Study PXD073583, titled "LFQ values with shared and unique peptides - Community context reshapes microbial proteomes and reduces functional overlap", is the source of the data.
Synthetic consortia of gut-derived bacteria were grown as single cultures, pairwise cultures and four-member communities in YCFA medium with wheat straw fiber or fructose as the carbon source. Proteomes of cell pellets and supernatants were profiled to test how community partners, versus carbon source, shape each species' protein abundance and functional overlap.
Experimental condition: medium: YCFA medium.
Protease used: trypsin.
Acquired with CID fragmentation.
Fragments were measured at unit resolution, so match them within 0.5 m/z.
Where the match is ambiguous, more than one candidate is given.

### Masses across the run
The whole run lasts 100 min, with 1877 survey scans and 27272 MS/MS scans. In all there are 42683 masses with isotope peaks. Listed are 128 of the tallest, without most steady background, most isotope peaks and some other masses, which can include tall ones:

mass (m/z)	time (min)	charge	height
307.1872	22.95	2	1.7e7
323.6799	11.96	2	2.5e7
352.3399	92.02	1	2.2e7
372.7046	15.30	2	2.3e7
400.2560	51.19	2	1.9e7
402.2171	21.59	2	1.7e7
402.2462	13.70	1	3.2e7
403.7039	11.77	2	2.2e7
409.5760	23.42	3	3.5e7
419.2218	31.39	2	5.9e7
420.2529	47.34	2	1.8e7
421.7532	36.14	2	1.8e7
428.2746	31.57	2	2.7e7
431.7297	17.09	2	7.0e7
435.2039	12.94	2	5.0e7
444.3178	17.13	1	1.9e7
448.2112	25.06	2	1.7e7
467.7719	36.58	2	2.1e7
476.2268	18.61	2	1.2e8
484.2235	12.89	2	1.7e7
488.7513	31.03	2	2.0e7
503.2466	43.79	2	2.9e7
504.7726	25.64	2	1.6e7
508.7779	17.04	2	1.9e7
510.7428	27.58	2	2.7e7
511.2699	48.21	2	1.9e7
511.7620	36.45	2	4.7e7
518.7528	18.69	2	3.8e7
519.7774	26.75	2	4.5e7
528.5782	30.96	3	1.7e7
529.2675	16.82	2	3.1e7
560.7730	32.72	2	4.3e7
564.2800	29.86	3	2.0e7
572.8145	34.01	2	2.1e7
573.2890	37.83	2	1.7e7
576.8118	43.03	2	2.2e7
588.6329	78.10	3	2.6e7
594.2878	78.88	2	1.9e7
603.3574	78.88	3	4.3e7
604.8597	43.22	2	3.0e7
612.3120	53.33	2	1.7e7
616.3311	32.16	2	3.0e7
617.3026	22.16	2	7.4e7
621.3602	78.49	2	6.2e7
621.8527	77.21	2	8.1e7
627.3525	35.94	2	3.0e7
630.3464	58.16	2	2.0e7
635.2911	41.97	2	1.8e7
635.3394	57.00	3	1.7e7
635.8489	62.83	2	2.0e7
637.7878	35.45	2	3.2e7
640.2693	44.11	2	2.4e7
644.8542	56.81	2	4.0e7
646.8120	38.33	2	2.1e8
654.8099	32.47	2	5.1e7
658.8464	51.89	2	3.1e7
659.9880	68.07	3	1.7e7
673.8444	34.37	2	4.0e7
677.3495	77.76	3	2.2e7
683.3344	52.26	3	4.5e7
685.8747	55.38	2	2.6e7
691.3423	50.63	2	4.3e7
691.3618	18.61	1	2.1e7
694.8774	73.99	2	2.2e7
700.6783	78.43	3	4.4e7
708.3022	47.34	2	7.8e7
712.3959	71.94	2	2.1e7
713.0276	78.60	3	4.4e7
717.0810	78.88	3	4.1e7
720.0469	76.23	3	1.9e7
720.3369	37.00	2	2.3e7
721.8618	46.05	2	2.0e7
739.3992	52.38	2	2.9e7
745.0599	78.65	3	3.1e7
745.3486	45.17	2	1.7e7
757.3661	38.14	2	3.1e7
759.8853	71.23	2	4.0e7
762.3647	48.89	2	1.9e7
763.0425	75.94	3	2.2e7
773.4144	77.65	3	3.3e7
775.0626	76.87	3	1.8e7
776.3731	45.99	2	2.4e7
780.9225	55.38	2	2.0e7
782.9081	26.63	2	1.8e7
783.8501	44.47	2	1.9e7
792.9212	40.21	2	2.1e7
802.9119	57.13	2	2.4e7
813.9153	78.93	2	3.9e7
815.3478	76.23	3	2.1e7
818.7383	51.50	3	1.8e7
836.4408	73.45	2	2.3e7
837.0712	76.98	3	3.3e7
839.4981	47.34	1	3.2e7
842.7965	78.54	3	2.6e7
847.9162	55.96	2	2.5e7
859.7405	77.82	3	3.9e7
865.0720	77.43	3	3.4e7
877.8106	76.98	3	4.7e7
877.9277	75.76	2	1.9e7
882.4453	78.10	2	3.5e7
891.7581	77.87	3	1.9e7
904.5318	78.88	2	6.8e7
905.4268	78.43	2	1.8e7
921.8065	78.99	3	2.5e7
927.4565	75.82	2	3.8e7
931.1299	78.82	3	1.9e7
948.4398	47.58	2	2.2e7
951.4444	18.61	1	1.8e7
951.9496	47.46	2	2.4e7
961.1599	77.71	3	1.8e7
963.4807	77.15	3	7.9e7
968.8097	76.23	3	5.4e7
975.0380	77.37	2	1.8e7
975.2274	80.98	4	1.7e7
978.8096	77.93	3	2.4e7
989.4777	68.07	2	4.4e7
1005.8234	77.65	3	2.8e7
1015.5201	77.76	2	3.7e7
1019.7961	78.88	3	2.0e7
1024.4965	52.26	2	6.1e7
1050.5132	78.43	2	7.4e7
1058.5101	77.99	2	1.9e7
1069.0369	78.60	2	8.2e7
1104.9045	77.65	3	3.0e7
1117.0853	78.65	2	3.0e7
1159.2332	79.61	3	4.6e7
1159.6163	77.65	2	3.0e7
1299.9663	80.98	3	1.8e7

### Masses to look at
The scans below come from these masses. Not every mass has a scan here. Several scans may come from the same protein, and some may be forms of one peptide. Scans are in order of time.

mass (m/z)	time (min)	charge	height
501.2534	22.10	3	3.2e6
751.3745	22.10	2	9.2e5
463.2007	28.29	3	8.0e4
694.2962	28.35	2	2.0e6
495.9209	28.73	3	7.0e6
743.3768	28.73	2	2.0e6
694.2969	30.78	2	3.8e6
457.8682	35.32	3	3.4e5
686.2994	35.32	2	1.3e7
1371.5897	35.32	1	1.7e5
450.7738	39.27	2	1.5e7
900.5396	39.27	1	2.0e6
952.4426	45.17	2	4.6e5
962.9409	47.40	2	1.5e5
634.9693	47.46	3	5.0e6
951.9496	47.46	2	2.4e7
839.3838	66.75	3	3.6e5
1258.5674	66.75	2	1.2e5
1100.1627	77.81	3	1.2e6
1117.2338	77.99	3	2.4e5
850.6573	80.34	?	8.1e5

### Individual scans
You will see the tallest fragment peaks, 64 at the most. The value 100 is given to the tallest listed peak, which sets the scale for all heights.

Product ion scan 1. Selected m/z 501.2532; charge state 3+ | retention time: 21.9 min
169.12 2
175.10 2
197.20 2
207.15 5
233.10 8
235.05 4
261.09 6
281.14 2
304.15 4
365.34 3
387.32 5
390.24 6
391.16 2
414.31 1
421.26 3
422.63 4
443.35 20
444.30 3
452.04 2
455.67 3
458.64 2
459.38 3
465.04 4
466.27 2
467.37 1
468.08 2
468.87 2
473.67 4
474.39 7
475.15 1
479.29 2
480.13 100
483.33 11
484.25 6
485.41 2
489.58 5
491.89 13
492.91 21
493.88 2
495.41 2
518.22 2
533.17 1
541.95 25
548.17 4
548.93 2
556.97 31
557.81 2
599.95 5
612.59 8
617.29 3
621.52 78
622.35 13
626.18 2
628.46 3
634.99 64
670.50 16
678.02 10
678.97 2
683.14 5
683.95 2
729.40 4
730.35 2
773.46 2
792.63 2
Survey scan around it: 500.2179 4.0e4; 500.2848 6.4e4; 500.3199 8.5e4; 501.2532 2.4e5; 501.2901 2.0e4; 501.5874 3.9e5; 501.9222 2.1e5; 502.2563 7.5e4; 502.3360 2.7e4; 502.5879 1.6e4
Assignment: M(ox)LEQVRPQAEER
Match probability: 99%
Alternatives: n/a
Fragment assignments: 175.10 [y1], 233.10 [a2], 261.09 [b2], 304.15 [y2], 365.34 [y6(2+)], 387.32 [b6(2+)], 390.24 [b3], 391.16 [b3 isotope], 443.35 [y7(2+)], 492.91 [y8(2+)], 556.97 [y9(2+)], 599.95 [b10(2+)], 617.29 [b5], 621.52 [y10(2+)], 678.02 [y11(2+)], 729.40 [y6], 730.35 [y6 isotope], 773.46 [b6]

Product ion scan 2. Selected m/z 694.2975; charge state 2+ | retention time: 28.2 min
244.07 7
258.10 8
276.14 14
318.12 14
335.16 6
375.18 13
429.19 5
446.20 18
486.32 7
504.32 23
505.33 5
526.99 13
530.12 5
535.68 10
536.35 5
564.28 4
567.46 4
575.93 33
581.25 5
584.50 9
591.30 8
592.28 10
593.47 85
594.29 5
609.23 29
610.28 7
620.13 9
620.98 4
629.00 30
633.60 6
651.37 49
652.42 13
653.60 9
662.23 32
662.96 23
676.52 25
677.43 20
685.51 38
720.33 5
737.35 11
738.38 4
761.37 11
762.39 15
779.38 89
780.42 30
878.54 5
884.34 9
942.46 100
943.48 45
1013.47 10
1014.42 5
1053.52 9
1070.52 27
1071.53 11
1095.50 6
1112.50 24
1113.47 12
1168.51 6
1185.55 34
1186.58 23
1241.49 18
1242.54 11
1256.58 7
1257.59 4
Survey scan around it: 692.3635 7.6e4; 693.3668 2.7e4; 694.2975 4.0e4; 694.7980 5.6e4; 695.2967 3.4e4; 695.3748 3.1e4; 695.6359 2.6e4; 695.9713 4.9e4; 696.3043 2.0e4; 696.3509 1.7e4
Assignment: MADQYQM(ox)EVEK
Match probability: 99%
Alternatives: n/a
Fragment assignments: 258.10 [y2-18], 276.14 [y2], 318.12 [b3], 375.18 [y3], 429.19 [b4-17], 446.20 [b4], 486.32 [y4-18], 504.32 [y4], 505.33 [y4 isotope], 526.99 [y8-18(2+)], 535.68 [y8(2+)], 581.25 [a5], 584.50 [y9-18(2+)], 591.30 [b5-18], 592.28 [b5-17], 593.47 [y9(2+)], 609.23 [b5], 610.28 [b5 isotope], 629.00 [y10(2+)], 651.37 [y5], 652.42 [y5 isotope], 685.51 [p-18(2+)], 720.33 [b6-17], 737.35 [b6], 738.38 [b6 isotope], 761.37 [y6-18], 762.39 [y6-17], 779.38 [y6], 780.42 [y6 isotope], 884.34 [b7], 942.46 [y7], 943.48 [y7 isotope], 1013.47 [b8], 1014.42 [b8 isotope], 1053.52 [y8-17], 1070.52 [y8], 1071.53 [y8 isotope], 1095.50 [b9-17], 1112.50 [b9], 1113.47 [b9 isotope], 1168.51 [y9-17], 1185.55 [y9], 1186.58 [y9 isotope], 1241.49 [b10], 1242.54 [b10 isotope], 1256.58 [y10], 1257.59 [y10 isotope]

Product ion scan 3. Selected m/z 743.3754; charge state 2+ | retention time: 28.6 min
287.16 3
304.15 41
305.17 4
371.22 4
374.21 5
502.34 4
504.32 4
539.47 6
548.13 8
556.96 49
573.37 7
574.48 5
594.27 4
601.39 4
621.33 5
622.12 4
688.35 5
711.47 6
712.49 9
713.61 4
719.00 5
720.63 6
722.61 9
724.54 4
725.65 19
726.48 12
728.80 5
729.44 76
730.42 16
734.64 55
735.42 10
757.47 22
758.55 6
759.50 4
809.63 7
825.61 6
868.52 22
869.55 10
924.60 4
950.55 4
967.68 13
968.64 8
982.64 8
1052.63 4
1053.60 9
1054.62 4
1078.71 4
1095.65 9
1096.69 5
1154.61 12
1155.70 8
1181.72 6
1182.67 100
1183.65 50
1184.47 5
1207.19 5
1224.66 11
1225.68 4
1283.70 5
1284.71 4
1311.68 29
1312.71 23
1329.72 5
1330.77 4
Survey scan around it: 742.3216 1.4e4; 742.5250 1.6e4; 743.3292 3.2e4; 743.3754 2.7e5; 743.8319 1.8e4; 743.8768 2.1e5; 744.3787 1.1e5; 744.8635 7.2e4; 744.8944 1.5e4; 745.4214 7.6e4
Relative to scan 1, this peptide measures about 16.00 Da lighter. Recurring here: scan 1's y2, y6, y9(2+) and y10(2+). Moved by the same mass: scan 1's b3 to 374.21, b5 to 601.39, b6 to 757.47.
Assignment: MLEQVRPQAEER
Match probability: 99%
Alternatives: n/a
Fragment assignments: 287.16 [y2-17], 304.15 [y2], 374.21 [b3], 502.34 [b4], 504.32 [y4], 556.96 [y9(2+)], 573.37 [a5], 601.39 [b5], 621.33 [y10(2+)], 711.47 [y6-18], 729.44 [y6], 730.42 [y6 isotope], 734.64 [p-18(2+)], 757.47 [b6], 758.55 [b6 isotope], 868.52 [y7-17], 869.55 [y7-17 isotope], 982.64 [b8], 1053.60 [b9], 1054.62 [b9 isotope], 1095.65 [y9-17], 1096.69 [y9-17 isotope], 1154.61 [a10], 1182.67 [b10], 1183.65 [b10 isotope], 1224.66 [y10-17], 1225.68 [y10-17 isotope], 1283.70 [a11], 1311.68 [b11], 1312.71 [b11 isotope]

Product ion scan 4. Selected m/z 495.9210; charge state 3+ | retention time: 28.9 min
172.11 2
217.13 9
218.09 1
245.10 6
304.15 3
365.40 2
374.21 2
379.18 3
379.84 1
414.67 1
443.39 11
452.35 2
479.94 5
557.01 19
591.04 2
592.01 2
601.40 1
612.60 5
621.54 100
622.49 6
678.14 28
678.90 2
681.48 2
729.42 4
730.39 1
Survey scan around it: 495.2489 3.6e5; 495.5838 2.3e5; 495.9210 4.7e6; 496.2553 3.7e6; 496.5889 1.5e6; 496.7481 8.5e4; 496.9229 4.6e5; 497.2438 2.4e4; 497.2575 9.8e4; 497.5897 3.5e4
Same neutral mass as scan 3, at another charge and at about the same time. The peaks in common include scan 3's b3, y2, y6, y9(2+) and y10(2+).
Assignment: MLEQVRPQAEER
Match probability: 99%
Alternatives: n/a
Fragment assignments: 217.13 [a2 or y3(2+)], 245.10 [b2], 304.15 [y2], 365.40 [y6(2+)], 374.21 [b3], 379.18 [b6(2+)], 443.39 [y7(2+)], 452.35 [y11(3+)], 557.01 [y9(2+)], 621.54 [y10(2+)], 678.14 [y11(2+)], 729.42 [y6], 730.39 [y6 isotope]

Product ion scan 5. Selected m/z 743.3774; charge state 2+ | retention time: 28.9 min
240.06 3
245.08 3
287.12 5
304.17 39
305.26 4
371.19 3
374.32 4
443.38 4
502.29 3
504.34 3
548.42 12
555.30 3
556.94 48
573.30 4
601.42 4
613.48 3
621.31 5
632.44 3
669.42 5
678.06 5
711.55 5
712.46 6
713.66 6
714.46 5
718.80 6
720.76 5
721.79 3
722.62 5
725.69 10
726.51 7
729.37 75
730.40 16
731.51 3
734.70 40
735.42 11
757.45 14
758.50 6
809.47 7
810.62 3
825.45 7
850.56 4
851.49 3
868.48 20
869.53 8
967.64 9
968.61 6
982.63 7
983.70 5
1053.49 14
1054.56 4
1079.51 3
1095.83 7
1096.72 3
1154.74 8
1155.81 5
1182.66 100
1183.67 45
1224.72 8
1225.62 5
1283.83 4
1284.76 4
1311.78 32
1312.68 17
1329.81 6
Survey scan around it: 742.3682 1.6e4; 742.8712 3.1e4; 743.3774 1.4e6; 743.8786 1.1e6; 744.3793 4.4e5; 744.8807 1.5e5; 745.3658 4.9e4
Same neutral mass as scan 4, at another charge and at about the same time. Shared peaks include that scan's b2, b3, y2, y6, y7(2+), y9(2+), y10(2+) and y11(2+).
Assignment: MLEQVRPQAEER
Match probability: 99%
Alternatives: n/a
Fragment assignments: 245.08 [b2], 287.12 [y2-17], 304.17 [y2], 374.32 [b3], 443.38 [y7(2+)], 502.29 [b4], 504.34 [y4], 556.94 [y9(2+)], 573.30 [a5], 601.42 [b5], 621.31 [y10(2+)], 632.44 [y5], 678.06 [y11(2+)], 712.46 [y6-17], 729.37 [y6], 730.40 [y6 isotope], 734.70 [p-18(2+)], 757.45 [b6], 758.50 [b6 isotope], 868.48 [y7-17], 869.53 [y7-17 isotope], 967.64 [y8-17], 968.61 [y8-17 isotope], 982.63 [b8], 983.70 [b8 isotope], 1053.49 [b9], 1054.56 [b9 isotope], 1182.66 [b10], 1183.67 [b10 isotope], 1224.72 [y10-17], 1225.62 [y10-17 isotope], 1311.78 [b11], 1312.68 [b11 isotope]

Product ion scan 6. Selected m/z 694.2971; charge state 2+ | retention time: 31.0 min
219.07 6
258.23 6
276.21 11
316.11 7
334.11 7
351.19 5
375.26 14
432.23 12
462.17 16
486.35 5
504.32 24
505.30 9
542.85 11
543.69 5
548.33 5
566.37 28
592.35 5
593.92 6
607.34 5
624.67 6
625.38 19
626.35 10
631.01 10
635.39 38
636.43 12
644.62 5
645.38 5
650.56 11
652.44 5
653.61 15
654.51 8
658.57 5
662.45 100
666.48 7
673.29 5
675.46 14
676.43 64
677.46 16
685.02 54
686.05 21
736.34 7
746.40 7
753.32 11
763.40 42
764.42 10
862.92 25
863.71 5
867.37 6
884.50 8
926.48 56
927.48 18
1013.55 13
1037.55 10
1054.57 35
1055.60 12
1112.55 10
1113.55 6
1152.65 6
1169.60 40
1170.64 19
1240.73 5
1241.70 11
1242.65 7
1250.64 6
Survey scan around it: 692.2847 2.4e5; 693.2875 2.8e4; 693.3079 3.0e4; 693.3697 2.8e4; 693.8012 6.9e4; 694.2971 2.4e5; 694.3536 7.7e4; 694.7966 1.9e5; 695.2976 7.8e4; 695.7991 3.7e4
Same precursor as scan 2, but 3 min later. A modification may sit on another residue here, which would move the fragments between the two sites. Recurring here: scan 2's b7, b8, b9, y2, y3 and y4.
Assignment: M(ox)ADQYQMEVEK
Match probability: 99%
Alternatives: n/a
Fragment assignments: 219.07 [b2], 258.23 [y2-18], 276.21 [y2], 316.11 [b3-18], 334.11 [b3], 375.26 [y3], 462.17 [b4], 486.35 [y4-18], 504.32 [y4], 505.30 [y4 isotope], 607.34 [b5-18], 625.38 [b5], 626.35 [b5 isotope], 635.39 [y5], 636.43 [y5 isotope], 685.02 [p-18(2+)], 736.34 [b6-17], 746.40 [y6-17], 753.32 [b6], 763.40 [y6], 764.42 [y6 isotope], 867.37 [b7-17], 884.50 [b7], 926.48 [y7], 927.48 [y7 isotope], 1013.55 [b8], 1037.55 [y8-17], 1054.57 [y8], 1055.60 [y8 isotope], 1112.55 [b9], 1113.55 [b9 isotope], 1152.65 [y9-17], 1169.60 [y9], 1170.64 [y9 isotope], 1240.73 [y10]

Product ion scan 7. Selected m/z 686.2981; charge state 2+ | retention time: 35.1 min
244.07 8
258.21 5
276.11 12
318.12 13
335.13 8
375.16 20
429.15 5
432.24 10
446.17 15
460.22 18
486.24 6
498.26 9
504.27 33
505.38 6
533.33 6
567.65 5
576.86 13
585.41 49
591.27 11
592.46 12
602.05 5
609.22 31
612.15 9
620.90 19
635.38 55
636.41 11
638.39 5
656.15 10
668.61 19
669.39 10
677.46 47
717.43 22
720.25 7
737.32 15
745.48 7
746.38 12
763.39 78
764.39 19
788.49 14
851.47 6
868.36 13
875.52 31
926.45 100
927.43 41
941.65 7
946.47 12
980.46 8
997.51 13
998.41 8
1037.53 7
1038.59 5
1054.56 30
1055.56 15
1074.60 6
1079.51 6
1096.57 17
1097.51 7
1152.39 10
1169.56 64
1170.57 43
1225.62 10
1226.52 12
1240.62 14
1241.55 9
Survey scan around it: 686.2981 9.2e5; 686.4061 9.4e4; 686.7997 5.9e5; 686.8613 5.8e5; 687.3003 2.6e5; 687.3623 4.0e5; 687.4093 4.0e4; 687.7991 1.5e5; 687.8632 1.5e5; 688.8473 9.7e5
Compared with scan 6, this peptide measures about 16.00 Da lighter. The peaks in common include that scan's y3, y4, y5, y6, y7, y8, y9 and y10. Shifted by that mass: scan 6's b3 to 318.12, b4 to 446.17, b5 to 609.22, b6 to 737.32, b7 to 868.36.
Assignment: MADQYQMEVEK
Match probability: 99%
Alternatives: n/a
Fragment assignments: 258.21 [y2-18], 276.11 [y2], 318.12 [b3], 375.16 [y3], 429.15 [b4-17], 446.17 [b4], 486.24 [y4-18], 504.27 [y4], 505.38 [y4 isotope], 585.41 [y9(2+)], 591.27 [b5-18], 609.22 [b5], 620.90 [y10(2+)], 635.38 [y5], 636.41 [y5 isotope], 677.46 [p-18(2+)], 720.25 [b6-17], 737.32 [b6], 745.48 [y6-18], 746.38 [y6-17], 763.39 [y6], 764.39 [y6 isotope], 851.47 [b7-17], 868.36 [b7], 926.45 [y7], 927.43 [y7 isotope], 980.46 [b8-17], 997.51 [b8], 998.41 [b8 isotope], 1037.53 [y8-17], 1038.59 [y8-17 isotope], 1054.56 [y8], 1055.56 [y8 isotope], 1079.51 [b9-17], 1096.57 [b9], 1097.51 [b9 isotope], 1169.56 [y9], 1170.57 [y9 isotope], 1225.62 [b10], 1240.62 [y10], 1241.55 [y10 isotope]

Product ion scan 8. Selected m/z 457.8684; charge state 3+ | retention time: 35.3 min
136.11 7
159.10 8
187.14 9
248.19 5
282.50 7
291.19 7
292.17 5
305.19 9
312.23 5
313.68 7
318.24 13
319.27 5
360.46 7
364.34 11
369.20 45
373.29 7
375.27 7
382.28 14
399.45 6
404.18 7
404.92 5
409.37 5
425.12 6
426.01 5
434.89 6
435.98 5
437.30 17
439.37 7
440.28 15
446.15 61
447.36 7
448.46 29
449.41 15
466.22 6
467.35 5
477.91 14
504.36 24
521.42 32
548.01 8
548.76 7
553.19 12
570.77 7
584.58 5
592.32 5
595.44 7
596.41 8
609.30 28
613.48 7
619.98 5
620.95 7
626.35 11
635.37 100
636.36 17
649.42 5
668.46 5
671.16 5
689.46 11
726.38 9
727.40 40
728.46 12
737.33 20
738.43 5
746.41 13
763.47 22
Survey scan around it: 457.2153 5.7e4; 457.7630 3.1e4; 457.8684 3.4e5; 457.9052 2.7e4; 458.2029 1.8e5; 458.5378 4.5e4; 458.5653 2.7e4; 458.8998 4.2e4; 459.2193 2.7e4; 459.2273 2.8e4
Same neutral mass as scan 7, in a different charge state and at about the same time. Shared peaks include scan 7's b4, b5, b6, y3, y4, y5, y6 and y10(2+).
Assignment: MADQYQMEVEK
Match probability: 99%
Alternatives: n/a
Fragment assignments: 136.11 [immonium Y], 305.19 [b5(2+)], 318.24 [b3 or y5(2+)], 369.20 [b6(2+)], 375.27 [y3], 382.28 [y6(2+)], 446.15 [b4], 504.36 [y4], 548.76 [b9(2+)], 609.30 [b5], 620.95 [y10(2+)], 635.37 [y5], 636.36 [y5 isotope], 737.33 [b6], 738.43 [b6 isotope], 746.41 [y6-17], 763.47 [y6]

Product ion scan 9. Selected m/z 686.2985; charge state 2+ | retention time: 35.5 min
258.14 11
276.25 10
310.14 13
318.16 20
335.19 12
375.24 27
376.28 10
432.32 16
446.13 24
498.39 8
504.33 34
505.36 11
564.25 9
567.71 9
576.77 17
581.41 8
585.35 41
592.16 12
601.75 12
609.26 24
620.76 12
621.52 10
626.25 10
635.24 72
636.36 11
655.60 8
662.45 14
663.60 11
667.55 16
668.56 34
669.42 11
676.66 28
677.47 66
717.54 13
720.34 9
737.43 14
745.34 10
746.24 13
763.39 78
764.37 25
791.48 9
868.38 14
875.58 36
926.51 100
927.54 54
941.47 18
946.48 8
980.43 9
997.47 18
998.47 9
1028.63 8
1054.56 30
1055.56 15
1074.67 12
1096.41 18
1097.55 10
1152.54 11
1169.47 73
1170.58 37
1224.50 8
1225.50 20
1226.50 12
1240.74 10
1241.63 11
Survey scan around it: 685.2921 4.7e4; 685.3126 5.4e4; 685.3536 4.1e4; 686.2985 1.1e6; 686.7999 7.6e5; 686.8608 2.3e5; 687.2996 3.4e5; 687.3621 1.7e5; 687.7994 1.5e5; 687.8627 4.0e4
The same precursor as scan 7 and at about the same time. Recurring here: that scan's y4, y5, y6, y7, y8, y9, y9(2+) and y10(2+).
Assignment: MADQYQMEVEK
Match probability: 99%
Alternatives: n/a
Fragment assignments: 258.14 [y2-18], 276.25 [y2], 318.16 [b3], 375.24 [y3], 376.28 [y3 isotope], 446.13 [b4], 504.33 [y4], 505.36 [y4 isotope], 585.35 [y9(2+)], 592.16 [b5-17], 609.26 [b5], 620.76 [y10(2+)], 635.24 [y5], 636.36 [y5 isotope], 677.47 [p-18(2+)], 720.34 [b6-17], 737.43 [b6], 745.34 [y6-18], 763.39 [y6], 764.37 [y6 isotope], 868.38 [b7], 926.51 [y7], 927.54 [y7 isotope], 980.43 [b8-17], 997.47 [b8], 998.47 [b8 isotope], 1054.56 [y8], 1055.56 [y8 isotope], 1096.41 [b9], 1097.55 [b9 isotope], 1152.54 [y9-17], 1169.47 [y9], 1170.58 [y9 isotope], 1225.50 [b10], 1226.50 [b10 isotope]

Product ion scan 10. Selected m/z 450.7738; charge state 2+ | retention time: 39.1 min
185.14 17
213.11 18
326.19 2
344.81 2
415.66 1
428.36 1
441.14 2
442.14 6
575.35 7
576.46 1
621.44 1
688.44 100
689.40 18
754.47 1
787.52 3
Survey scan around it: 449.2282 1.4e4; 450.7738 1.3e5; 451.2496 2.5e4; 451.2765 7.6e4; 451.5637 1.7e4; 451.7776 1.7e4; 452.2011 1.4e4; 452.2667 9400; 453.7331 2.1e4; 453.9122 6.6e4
Assignment: LVLEEVAK
Match probability: 99%
Alternatives: n/a
Fragment assignments: 185.14 [a2], 213.11 [b2], 344.81 [y6(2+)], 575.35 [y5], 576.46 [y5 isotope], 688.44 [y6], 689.40 [y6 isotope], 754.47 [b7], 787.52 [y7]

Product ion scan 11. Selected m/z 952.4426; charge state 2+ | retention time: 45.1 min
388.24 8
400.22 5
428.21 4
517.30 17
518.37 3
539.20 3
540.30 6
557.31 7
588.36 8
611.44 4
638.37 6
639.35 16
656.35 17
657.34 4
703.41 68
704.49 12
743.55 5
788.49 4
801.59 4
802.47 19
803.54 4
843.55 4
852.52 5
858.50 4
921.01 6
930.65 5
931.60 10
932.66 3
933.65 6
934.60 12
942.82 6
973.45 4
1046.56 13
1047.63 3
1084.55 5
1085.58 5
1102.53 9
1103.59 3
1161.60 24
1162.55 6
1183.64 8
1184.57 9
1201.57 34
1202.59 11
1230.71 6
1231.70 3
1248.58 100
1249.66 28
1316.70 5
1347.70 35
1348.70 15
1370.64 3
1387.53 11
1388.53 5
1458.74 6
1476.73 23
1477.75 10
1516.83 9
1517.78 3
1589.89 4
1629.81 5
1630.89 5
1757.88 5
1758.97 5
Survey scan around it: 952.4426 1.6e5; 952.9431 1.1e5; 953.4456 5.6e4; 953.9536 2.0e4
Assignment: AENIEVSDDEVN(deam)AELQK
Match probability: 99%
Alternatives: n/a
Fragment assignments: 388.24 [y3], 400.22 [a4], 428.21 [b4], 517.30 [y4], 518.37 [y4 isotope], 539.20 [b5-18], 540.30 [b5-17], 557.31 [b5], 588.36 [y5], 638.37 [b6-18], 639.35 [b6-17], 656.35 [b6], 657.34 [b6 isotope], 703.41 [y6], 704.49 [y6 isotope], 802.47 [y7], 803.54 [y7 isotope], 852.52 [y15(2+)], 858.50 [b8], 931.60 [y8], 932.66 [y8 isotope], 973.45 [b9], 1046.56 [y9], 1047.63 [y9 isotope], 1084.55 [b10-18], 1102.53 [b10], 1103.59 [b10 isotope], 1161.60 [y10], 1162.55 [y10 isotope], 1183.64 [b11-18], 1184.57 [b11-17], 1201.57 [b11], 1202.59 [b11 isotope], 1230.71 [y11-18], 1231.70 [y11-18 isotope], 1248.58 [y11], 1249.66 [y11 isotope], 1316.70 [b12], 1347.70 [y12], 1348.70 [y12 isotope], 1370.64 [b13-17], 1387.53 [b13], 1388.53 [b13 isotope], 1458.74 [y13-18], 1476.73 [y13], 1477.75 [y13 isotope], 1516.83 [b14], 1517.78 [b14 isotope], 1589.89 [y14], 1629.81 [b15], 1630.89 [b15 isotope], 1757.88 [b16], 1758.97 [b16 isotope]

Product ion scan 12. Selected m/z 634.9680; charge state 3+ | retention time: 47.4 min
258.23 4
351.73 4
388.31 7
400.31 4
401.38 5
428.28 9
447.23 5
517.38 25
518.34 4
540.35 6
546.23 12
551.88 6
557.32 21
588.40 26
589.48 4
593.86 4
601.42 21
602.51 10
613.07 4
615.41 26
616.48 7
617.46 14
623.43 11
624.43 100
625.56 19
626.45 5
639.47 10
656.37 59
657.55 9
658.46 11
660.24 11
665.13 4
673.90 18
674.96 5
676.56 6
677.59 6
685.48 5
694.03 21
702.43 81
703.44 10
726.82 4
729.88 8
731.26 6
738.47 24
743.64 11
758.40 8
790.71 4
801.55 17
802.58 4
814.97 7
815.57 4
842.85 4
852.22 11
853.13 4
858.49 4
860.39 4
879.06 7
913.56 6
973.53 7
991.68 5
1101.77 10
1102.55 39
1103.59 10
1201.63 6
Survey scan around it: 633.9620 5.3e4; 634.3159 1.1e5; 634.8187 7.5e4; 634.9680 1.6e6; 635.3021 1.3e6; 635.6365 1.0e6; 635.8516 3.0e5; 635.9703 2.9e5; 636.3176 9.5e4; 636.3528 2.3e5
Against scan 11, this peptide measures about 0.99 Da lighter. Recurring here: that scan's b8, b9, b10, b11, y3, y4, y5 and y15(2+).
Assignment: AENIEVSDDEVNAELQK
Match probability: 99%
Alternatives: n/a
Fragment assignments: 258.23 [y2-17], 351.73 [y6(2+)], 388.31 [y3], 400.31 [a4], 401.38 [y7(2+)], 428.28 [b4], 517.38 [y4], 518.34 [y4 isotope], 540.35 [b5-17], 551.88 [b10(2+)], 557.32 [b5], 588.40 [y5], 589.48 [y5 isotope], 601.42 [b11(2+)], 615.41 [y11-18(2+)], 624.43 [y11(2+)], 656.37 [b6], 657.55 [b6 isotope], 658.46 [b12(2+)], 673.90 [y12(2+)], 694.03 [b13(2+)], 702.43 [y6], 703.44 [y6 isotope], 738.47 [y13(2+)], 758.40 [b14(2+)], 801.55 [y7], 802.58 [y7 isotope], 814.97 [b15(2+)], 852.22 [y15(2+)], 858.49 [b8], 879.06 [b16(2+)], 913.56 [y8-17], 973.53 [b9], 1102.55 [b10], 1103.59 [b10 isotope], 1201.63 [b11]

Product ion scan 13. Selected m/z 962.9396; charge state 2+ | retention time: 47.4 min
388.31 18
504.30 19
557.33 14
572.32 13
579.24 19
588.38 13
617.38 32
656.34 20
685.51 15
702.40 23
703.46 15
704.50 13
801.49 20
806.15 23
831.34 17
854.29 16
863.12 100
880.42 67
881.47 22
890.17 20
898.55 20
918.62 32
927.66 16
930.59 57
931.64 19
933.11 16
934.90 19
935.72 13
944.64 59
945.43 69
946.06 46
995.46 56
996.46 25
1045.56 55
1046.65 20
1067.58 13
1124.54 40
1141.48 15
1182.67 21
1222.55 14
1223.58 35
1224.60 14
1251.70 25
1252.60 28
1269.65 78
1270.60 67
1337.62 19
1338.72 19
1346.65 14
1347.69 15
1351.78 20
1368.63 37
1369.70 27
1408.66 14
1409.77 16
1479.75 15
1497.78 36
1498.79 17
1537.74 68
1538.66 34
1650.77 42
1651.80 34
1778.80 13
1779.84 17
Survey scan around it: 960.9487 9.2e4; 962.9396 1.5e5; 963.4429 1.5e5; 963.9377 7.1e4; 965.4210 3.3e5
Relative to scan 12, this peptide measures about 21.98 Da heavier. Shared peaks include scan 12's b5, b6, y3, y5, y6 and y7. Moved by the same mass, divided by the ion's charge: scan 12's b8 to 880.42, b9 to 995.46, b10 to 1124.54, b11 to 1223.58, y15(2+) to 863.12.
Assignment: AENIEVSDDEVNAELQK plus a sodium ion in place of a proton (+21.982 Da), site not determined
Match probability: 90%
Alternatives: n/a
Fragment assignments: 388.31 [y3], 557.33 [b5], 588.38 [y5], 656.34 [b6], 702.40 [y6], 801.49 [y7], 806.15 [y14(2+)], 863.12 [y15(2+)], 880.42 [b8], 881.47 [b8 isotope], 927.66 [y16(2+)], 930.59 [y8], 931.64 [y8 isotope], 995.46 [b9], 996.46 [b9 isotope], 1045.56 [y9], 1046.65 [y9 isotope], 1124.54 [b10], 1182.67 [y10], 1223.58 [b11], 1224.60 [b11 isotope], 1251.70 [y11-18], 1252.60 [y11-17], 1269.65 [y11], 1270.60 [y11 isotope], 1337.62 [b12], 1338.72 [b12 isotope], 1368.63 [y12], 1369.70 [y12 isotope], 1408.66 [b13], 1479.75 [y13-18], 1497.78 [y13], 1498.79 [y13 isotope], 1537.74 [b14], 1538.66 [b14 isotope], 1650.77 [b15], 1651.80 [b15 isotope], 1778.80 [b16], 1779.84 [b16 isotope]

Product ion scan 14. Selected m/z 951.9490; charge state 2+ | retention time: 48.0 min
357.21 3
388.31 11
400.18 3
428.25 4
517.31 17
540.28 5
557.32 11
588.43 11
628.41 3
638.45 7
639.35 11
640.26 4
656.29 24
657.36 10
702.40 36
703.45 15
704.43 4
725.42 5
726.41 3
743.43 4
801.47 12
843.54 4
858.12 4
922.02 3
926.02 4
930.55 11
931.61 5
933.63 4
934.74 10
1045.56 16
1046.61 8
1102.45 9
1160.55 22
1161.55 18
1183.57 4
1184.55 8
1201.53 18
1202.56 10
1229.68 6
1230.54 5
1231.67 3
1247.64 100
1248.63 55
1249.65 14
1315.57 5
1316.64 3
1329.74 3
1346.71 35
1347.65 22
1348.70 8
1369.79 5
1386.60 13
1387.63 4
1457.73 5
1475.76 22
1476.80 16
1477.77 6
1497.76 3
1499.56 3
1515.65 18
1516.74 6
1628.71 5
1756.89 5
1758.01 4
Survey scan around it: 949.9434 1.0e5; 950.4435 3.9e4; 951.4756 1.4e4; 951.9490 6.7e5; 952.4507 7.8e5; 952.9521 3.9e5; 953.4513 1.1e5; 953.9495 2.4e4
The same neutral mass as scan 12, in a different charge state. The peaks in common include scan 12's b6, b10, b11, y3, y4, y5, y6 and y7.
Assignment: AENIEVSDDEVNAELQK
Match probability: 99%
Alternatives: n/a
Fragment assignments: 388.31 [y3], 400.18 [a4], 428.25 [b4], 517.31 [y4], 540.28 [b5-17], 557.32 [b5], 588.43 [y5], 628.41 [a6], 638.45 [b6-18], 639.35 [b6-17], 640.26 [b6-17 isotope], 656.29 [b6], 657.36 [b6 isotope], 702.40 [y6], 703.45 [y6 isotope], 725.42 [b7-18], 743.43 [b7], 801.47 [y7], 930.55 [y8], 931.61 [y8 isotope], 1045.56 [y9], 1046.61 [y9 isotope], 1102.45 [b10], 1160.55 [y10], 1161.55 [y10 isotope], 1183.57 [b11-18], 1184.55 [b11-17], 1201.53 [b11], 1202.56 [b11 isotope], 1229.68 [y11-18], 1247.64 [y11], 1248.63 [y11 isotope], 1315.57 [b12], 1316.64 [b12 isotope], 1329.74 [y12-17], 1346.71 [y12], 1347.65 [y12 isotope], 1386.60 [b13], 1387.63 [b13 isotope], 1457.73 [y13-18], 1475.76 [y13], 1476.80 [y13 isotope], 1497.76 [b14-18], 1515.65 [b14], 1516.74 [b14 isotope], 1628.71 [b15], 1756.89 [b16], 1758.01 [b16 isotope]

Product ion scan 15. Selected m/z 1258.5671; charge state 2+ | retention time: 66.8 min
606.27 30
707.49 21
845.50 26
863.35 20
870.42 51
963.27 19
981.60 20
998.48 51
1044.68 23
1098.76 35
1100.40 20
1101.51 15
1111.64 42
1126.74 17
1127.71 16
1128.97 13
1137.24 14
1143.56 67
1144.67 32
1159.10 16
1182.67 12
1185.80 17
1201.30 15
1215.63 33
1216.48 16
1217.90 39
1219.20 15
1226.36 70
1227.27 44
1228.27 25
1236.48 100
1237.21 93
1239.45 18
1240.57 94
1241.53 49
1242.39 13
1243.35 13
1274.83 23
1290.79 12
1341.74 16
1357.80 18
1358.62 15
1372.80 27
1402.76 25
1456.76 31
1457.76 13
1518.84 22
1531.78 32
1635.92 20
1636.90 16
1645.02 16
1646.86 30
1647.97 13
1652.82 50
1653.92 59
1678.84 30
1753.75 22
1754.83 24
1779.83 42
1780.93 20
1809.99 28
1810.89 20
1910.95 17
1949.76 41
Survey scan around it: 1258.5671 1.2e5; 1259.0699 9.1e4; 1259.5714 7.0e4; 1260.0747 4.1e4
Assignment: M(ox)QYQGLTM(ox)EQYLQYTGTTAEK
Match probability: 99%
Alternatives: n/a
Fragment assignments: 606.27 [b5-18 or y6], 707.49 [y7], 870.42 [y8], 998.48 [y9], 1111.64 [y10], 1402.76 [y12], 1518.84 [b12], 1531.78 [y13], 1646.86 [b13], 1647.97 [b13 isotope], 1678.84 [y14], 1779.83 [y15], 1780.93 [y15 isotope], 1910.95 [b15], 1949.76 [y17]

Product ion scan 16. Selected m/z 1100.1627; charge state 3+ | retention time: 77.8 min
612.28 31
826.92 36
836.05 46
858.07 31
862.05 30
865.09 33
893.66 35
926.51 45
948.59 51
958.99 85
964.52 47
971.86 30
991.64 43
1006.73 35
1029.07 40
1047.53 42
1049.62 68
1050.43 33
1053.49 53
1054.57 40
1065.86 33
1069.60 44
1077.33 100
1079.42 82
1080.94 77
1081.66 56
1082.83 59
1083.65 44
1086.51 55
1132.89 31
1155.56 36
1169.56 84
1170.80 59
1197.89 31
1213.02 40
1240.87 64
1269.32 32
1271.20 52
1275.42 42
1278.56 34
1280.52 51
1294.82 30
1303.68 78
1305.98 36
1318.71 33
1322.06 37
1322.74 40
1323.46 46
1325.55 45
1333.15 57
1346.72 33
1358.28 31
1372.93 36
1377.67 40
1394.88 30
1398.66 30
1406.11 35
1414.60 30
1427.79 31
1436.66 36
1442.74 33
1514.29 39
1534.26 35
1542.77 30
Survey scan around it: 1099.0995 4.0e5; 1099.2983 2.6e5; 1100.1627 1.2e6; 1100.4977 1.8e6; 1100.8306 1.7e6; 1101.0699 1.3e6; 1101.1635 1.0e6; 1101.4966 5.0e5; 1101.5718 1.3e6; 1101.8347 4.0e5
Assignment: AENIEVSDDEVNAELQK(carb)MADQYQMEVEK
Match probability: 35%
Alternatives: n/a
Fragment assignments: 926.51 [y7], 964.52 [b17(2+)], 1049.62 [y17(2+)], 1065.86 [b19(2+)], 1169.56 [y9], 1278.56 [y21(2+)], 1322.06 [y22(2+)], 1542.77 [y12]

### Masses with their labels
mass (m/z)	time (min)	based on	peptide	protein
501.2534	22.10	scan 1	M(ox)LEQVRPQAEER	tig
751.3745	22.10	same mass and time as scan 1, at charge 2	M(ox)LEQVRPQAEER	tig
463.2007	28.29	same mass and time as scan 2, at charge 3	MADQYQM(ox)EVEK	tig
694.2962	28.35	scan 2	MADQYQM(ox)EVEK	tig
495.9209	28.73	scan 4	MLEQVRPQAEER	tig
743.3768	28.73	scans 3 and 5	MLEQVRPQAEER	tig
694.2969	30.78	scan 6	M(ox)ADQYQMEVEK	tig
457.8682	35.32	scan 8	MADQYQMEVEK	tig
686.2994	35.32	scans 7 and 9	MADQYQMEVEK	tig
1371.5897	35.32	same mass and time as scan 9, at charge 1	MADQYQMEVEK	tig
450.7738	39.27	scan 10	LVLEEVAK	tig
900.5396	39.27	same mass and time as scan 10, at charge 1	LVLEEVAK	tig
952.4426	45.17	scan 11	AENIEVSDDEVN(deam)AELQK	tig
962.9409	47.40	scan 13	AENIEVSDDEVNAELQK with a sodium ion in place of a proton (+21.982 Da) (unlocalised)	tig
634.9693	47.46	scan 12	AENIEVSDDEVNAELQK	tig
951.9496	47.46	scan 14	AENIEVSDDEVNAELQK	tig
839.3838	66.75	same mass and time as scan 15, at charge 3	M(ox)QYQGLTM(ox)EQYLQYTGTTAEK	tig
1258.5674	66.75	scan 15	M(ox)QYQGLTM(ox)EQYLQYTGTTAEK	tig
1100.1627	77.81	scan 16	AENIEVSDDEVNAELQK(carb)MADQYQMEVEK (only a guess)	tig, if the peptide is right
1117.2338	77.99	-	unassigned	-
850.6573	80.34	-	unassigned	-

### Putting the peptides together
- Scans 1, 2, 3, 4, 5, 6, 7, 8, 9, 10, 11, 12, 13, 14 and 15: 5 peptides of Trigger factor (tig, A0A1M6FL79, Butyrivibrio fibrisolvens). These scans cover residues 323-355 and 360-395 of its 488 residues. Scan 16 may belong here too.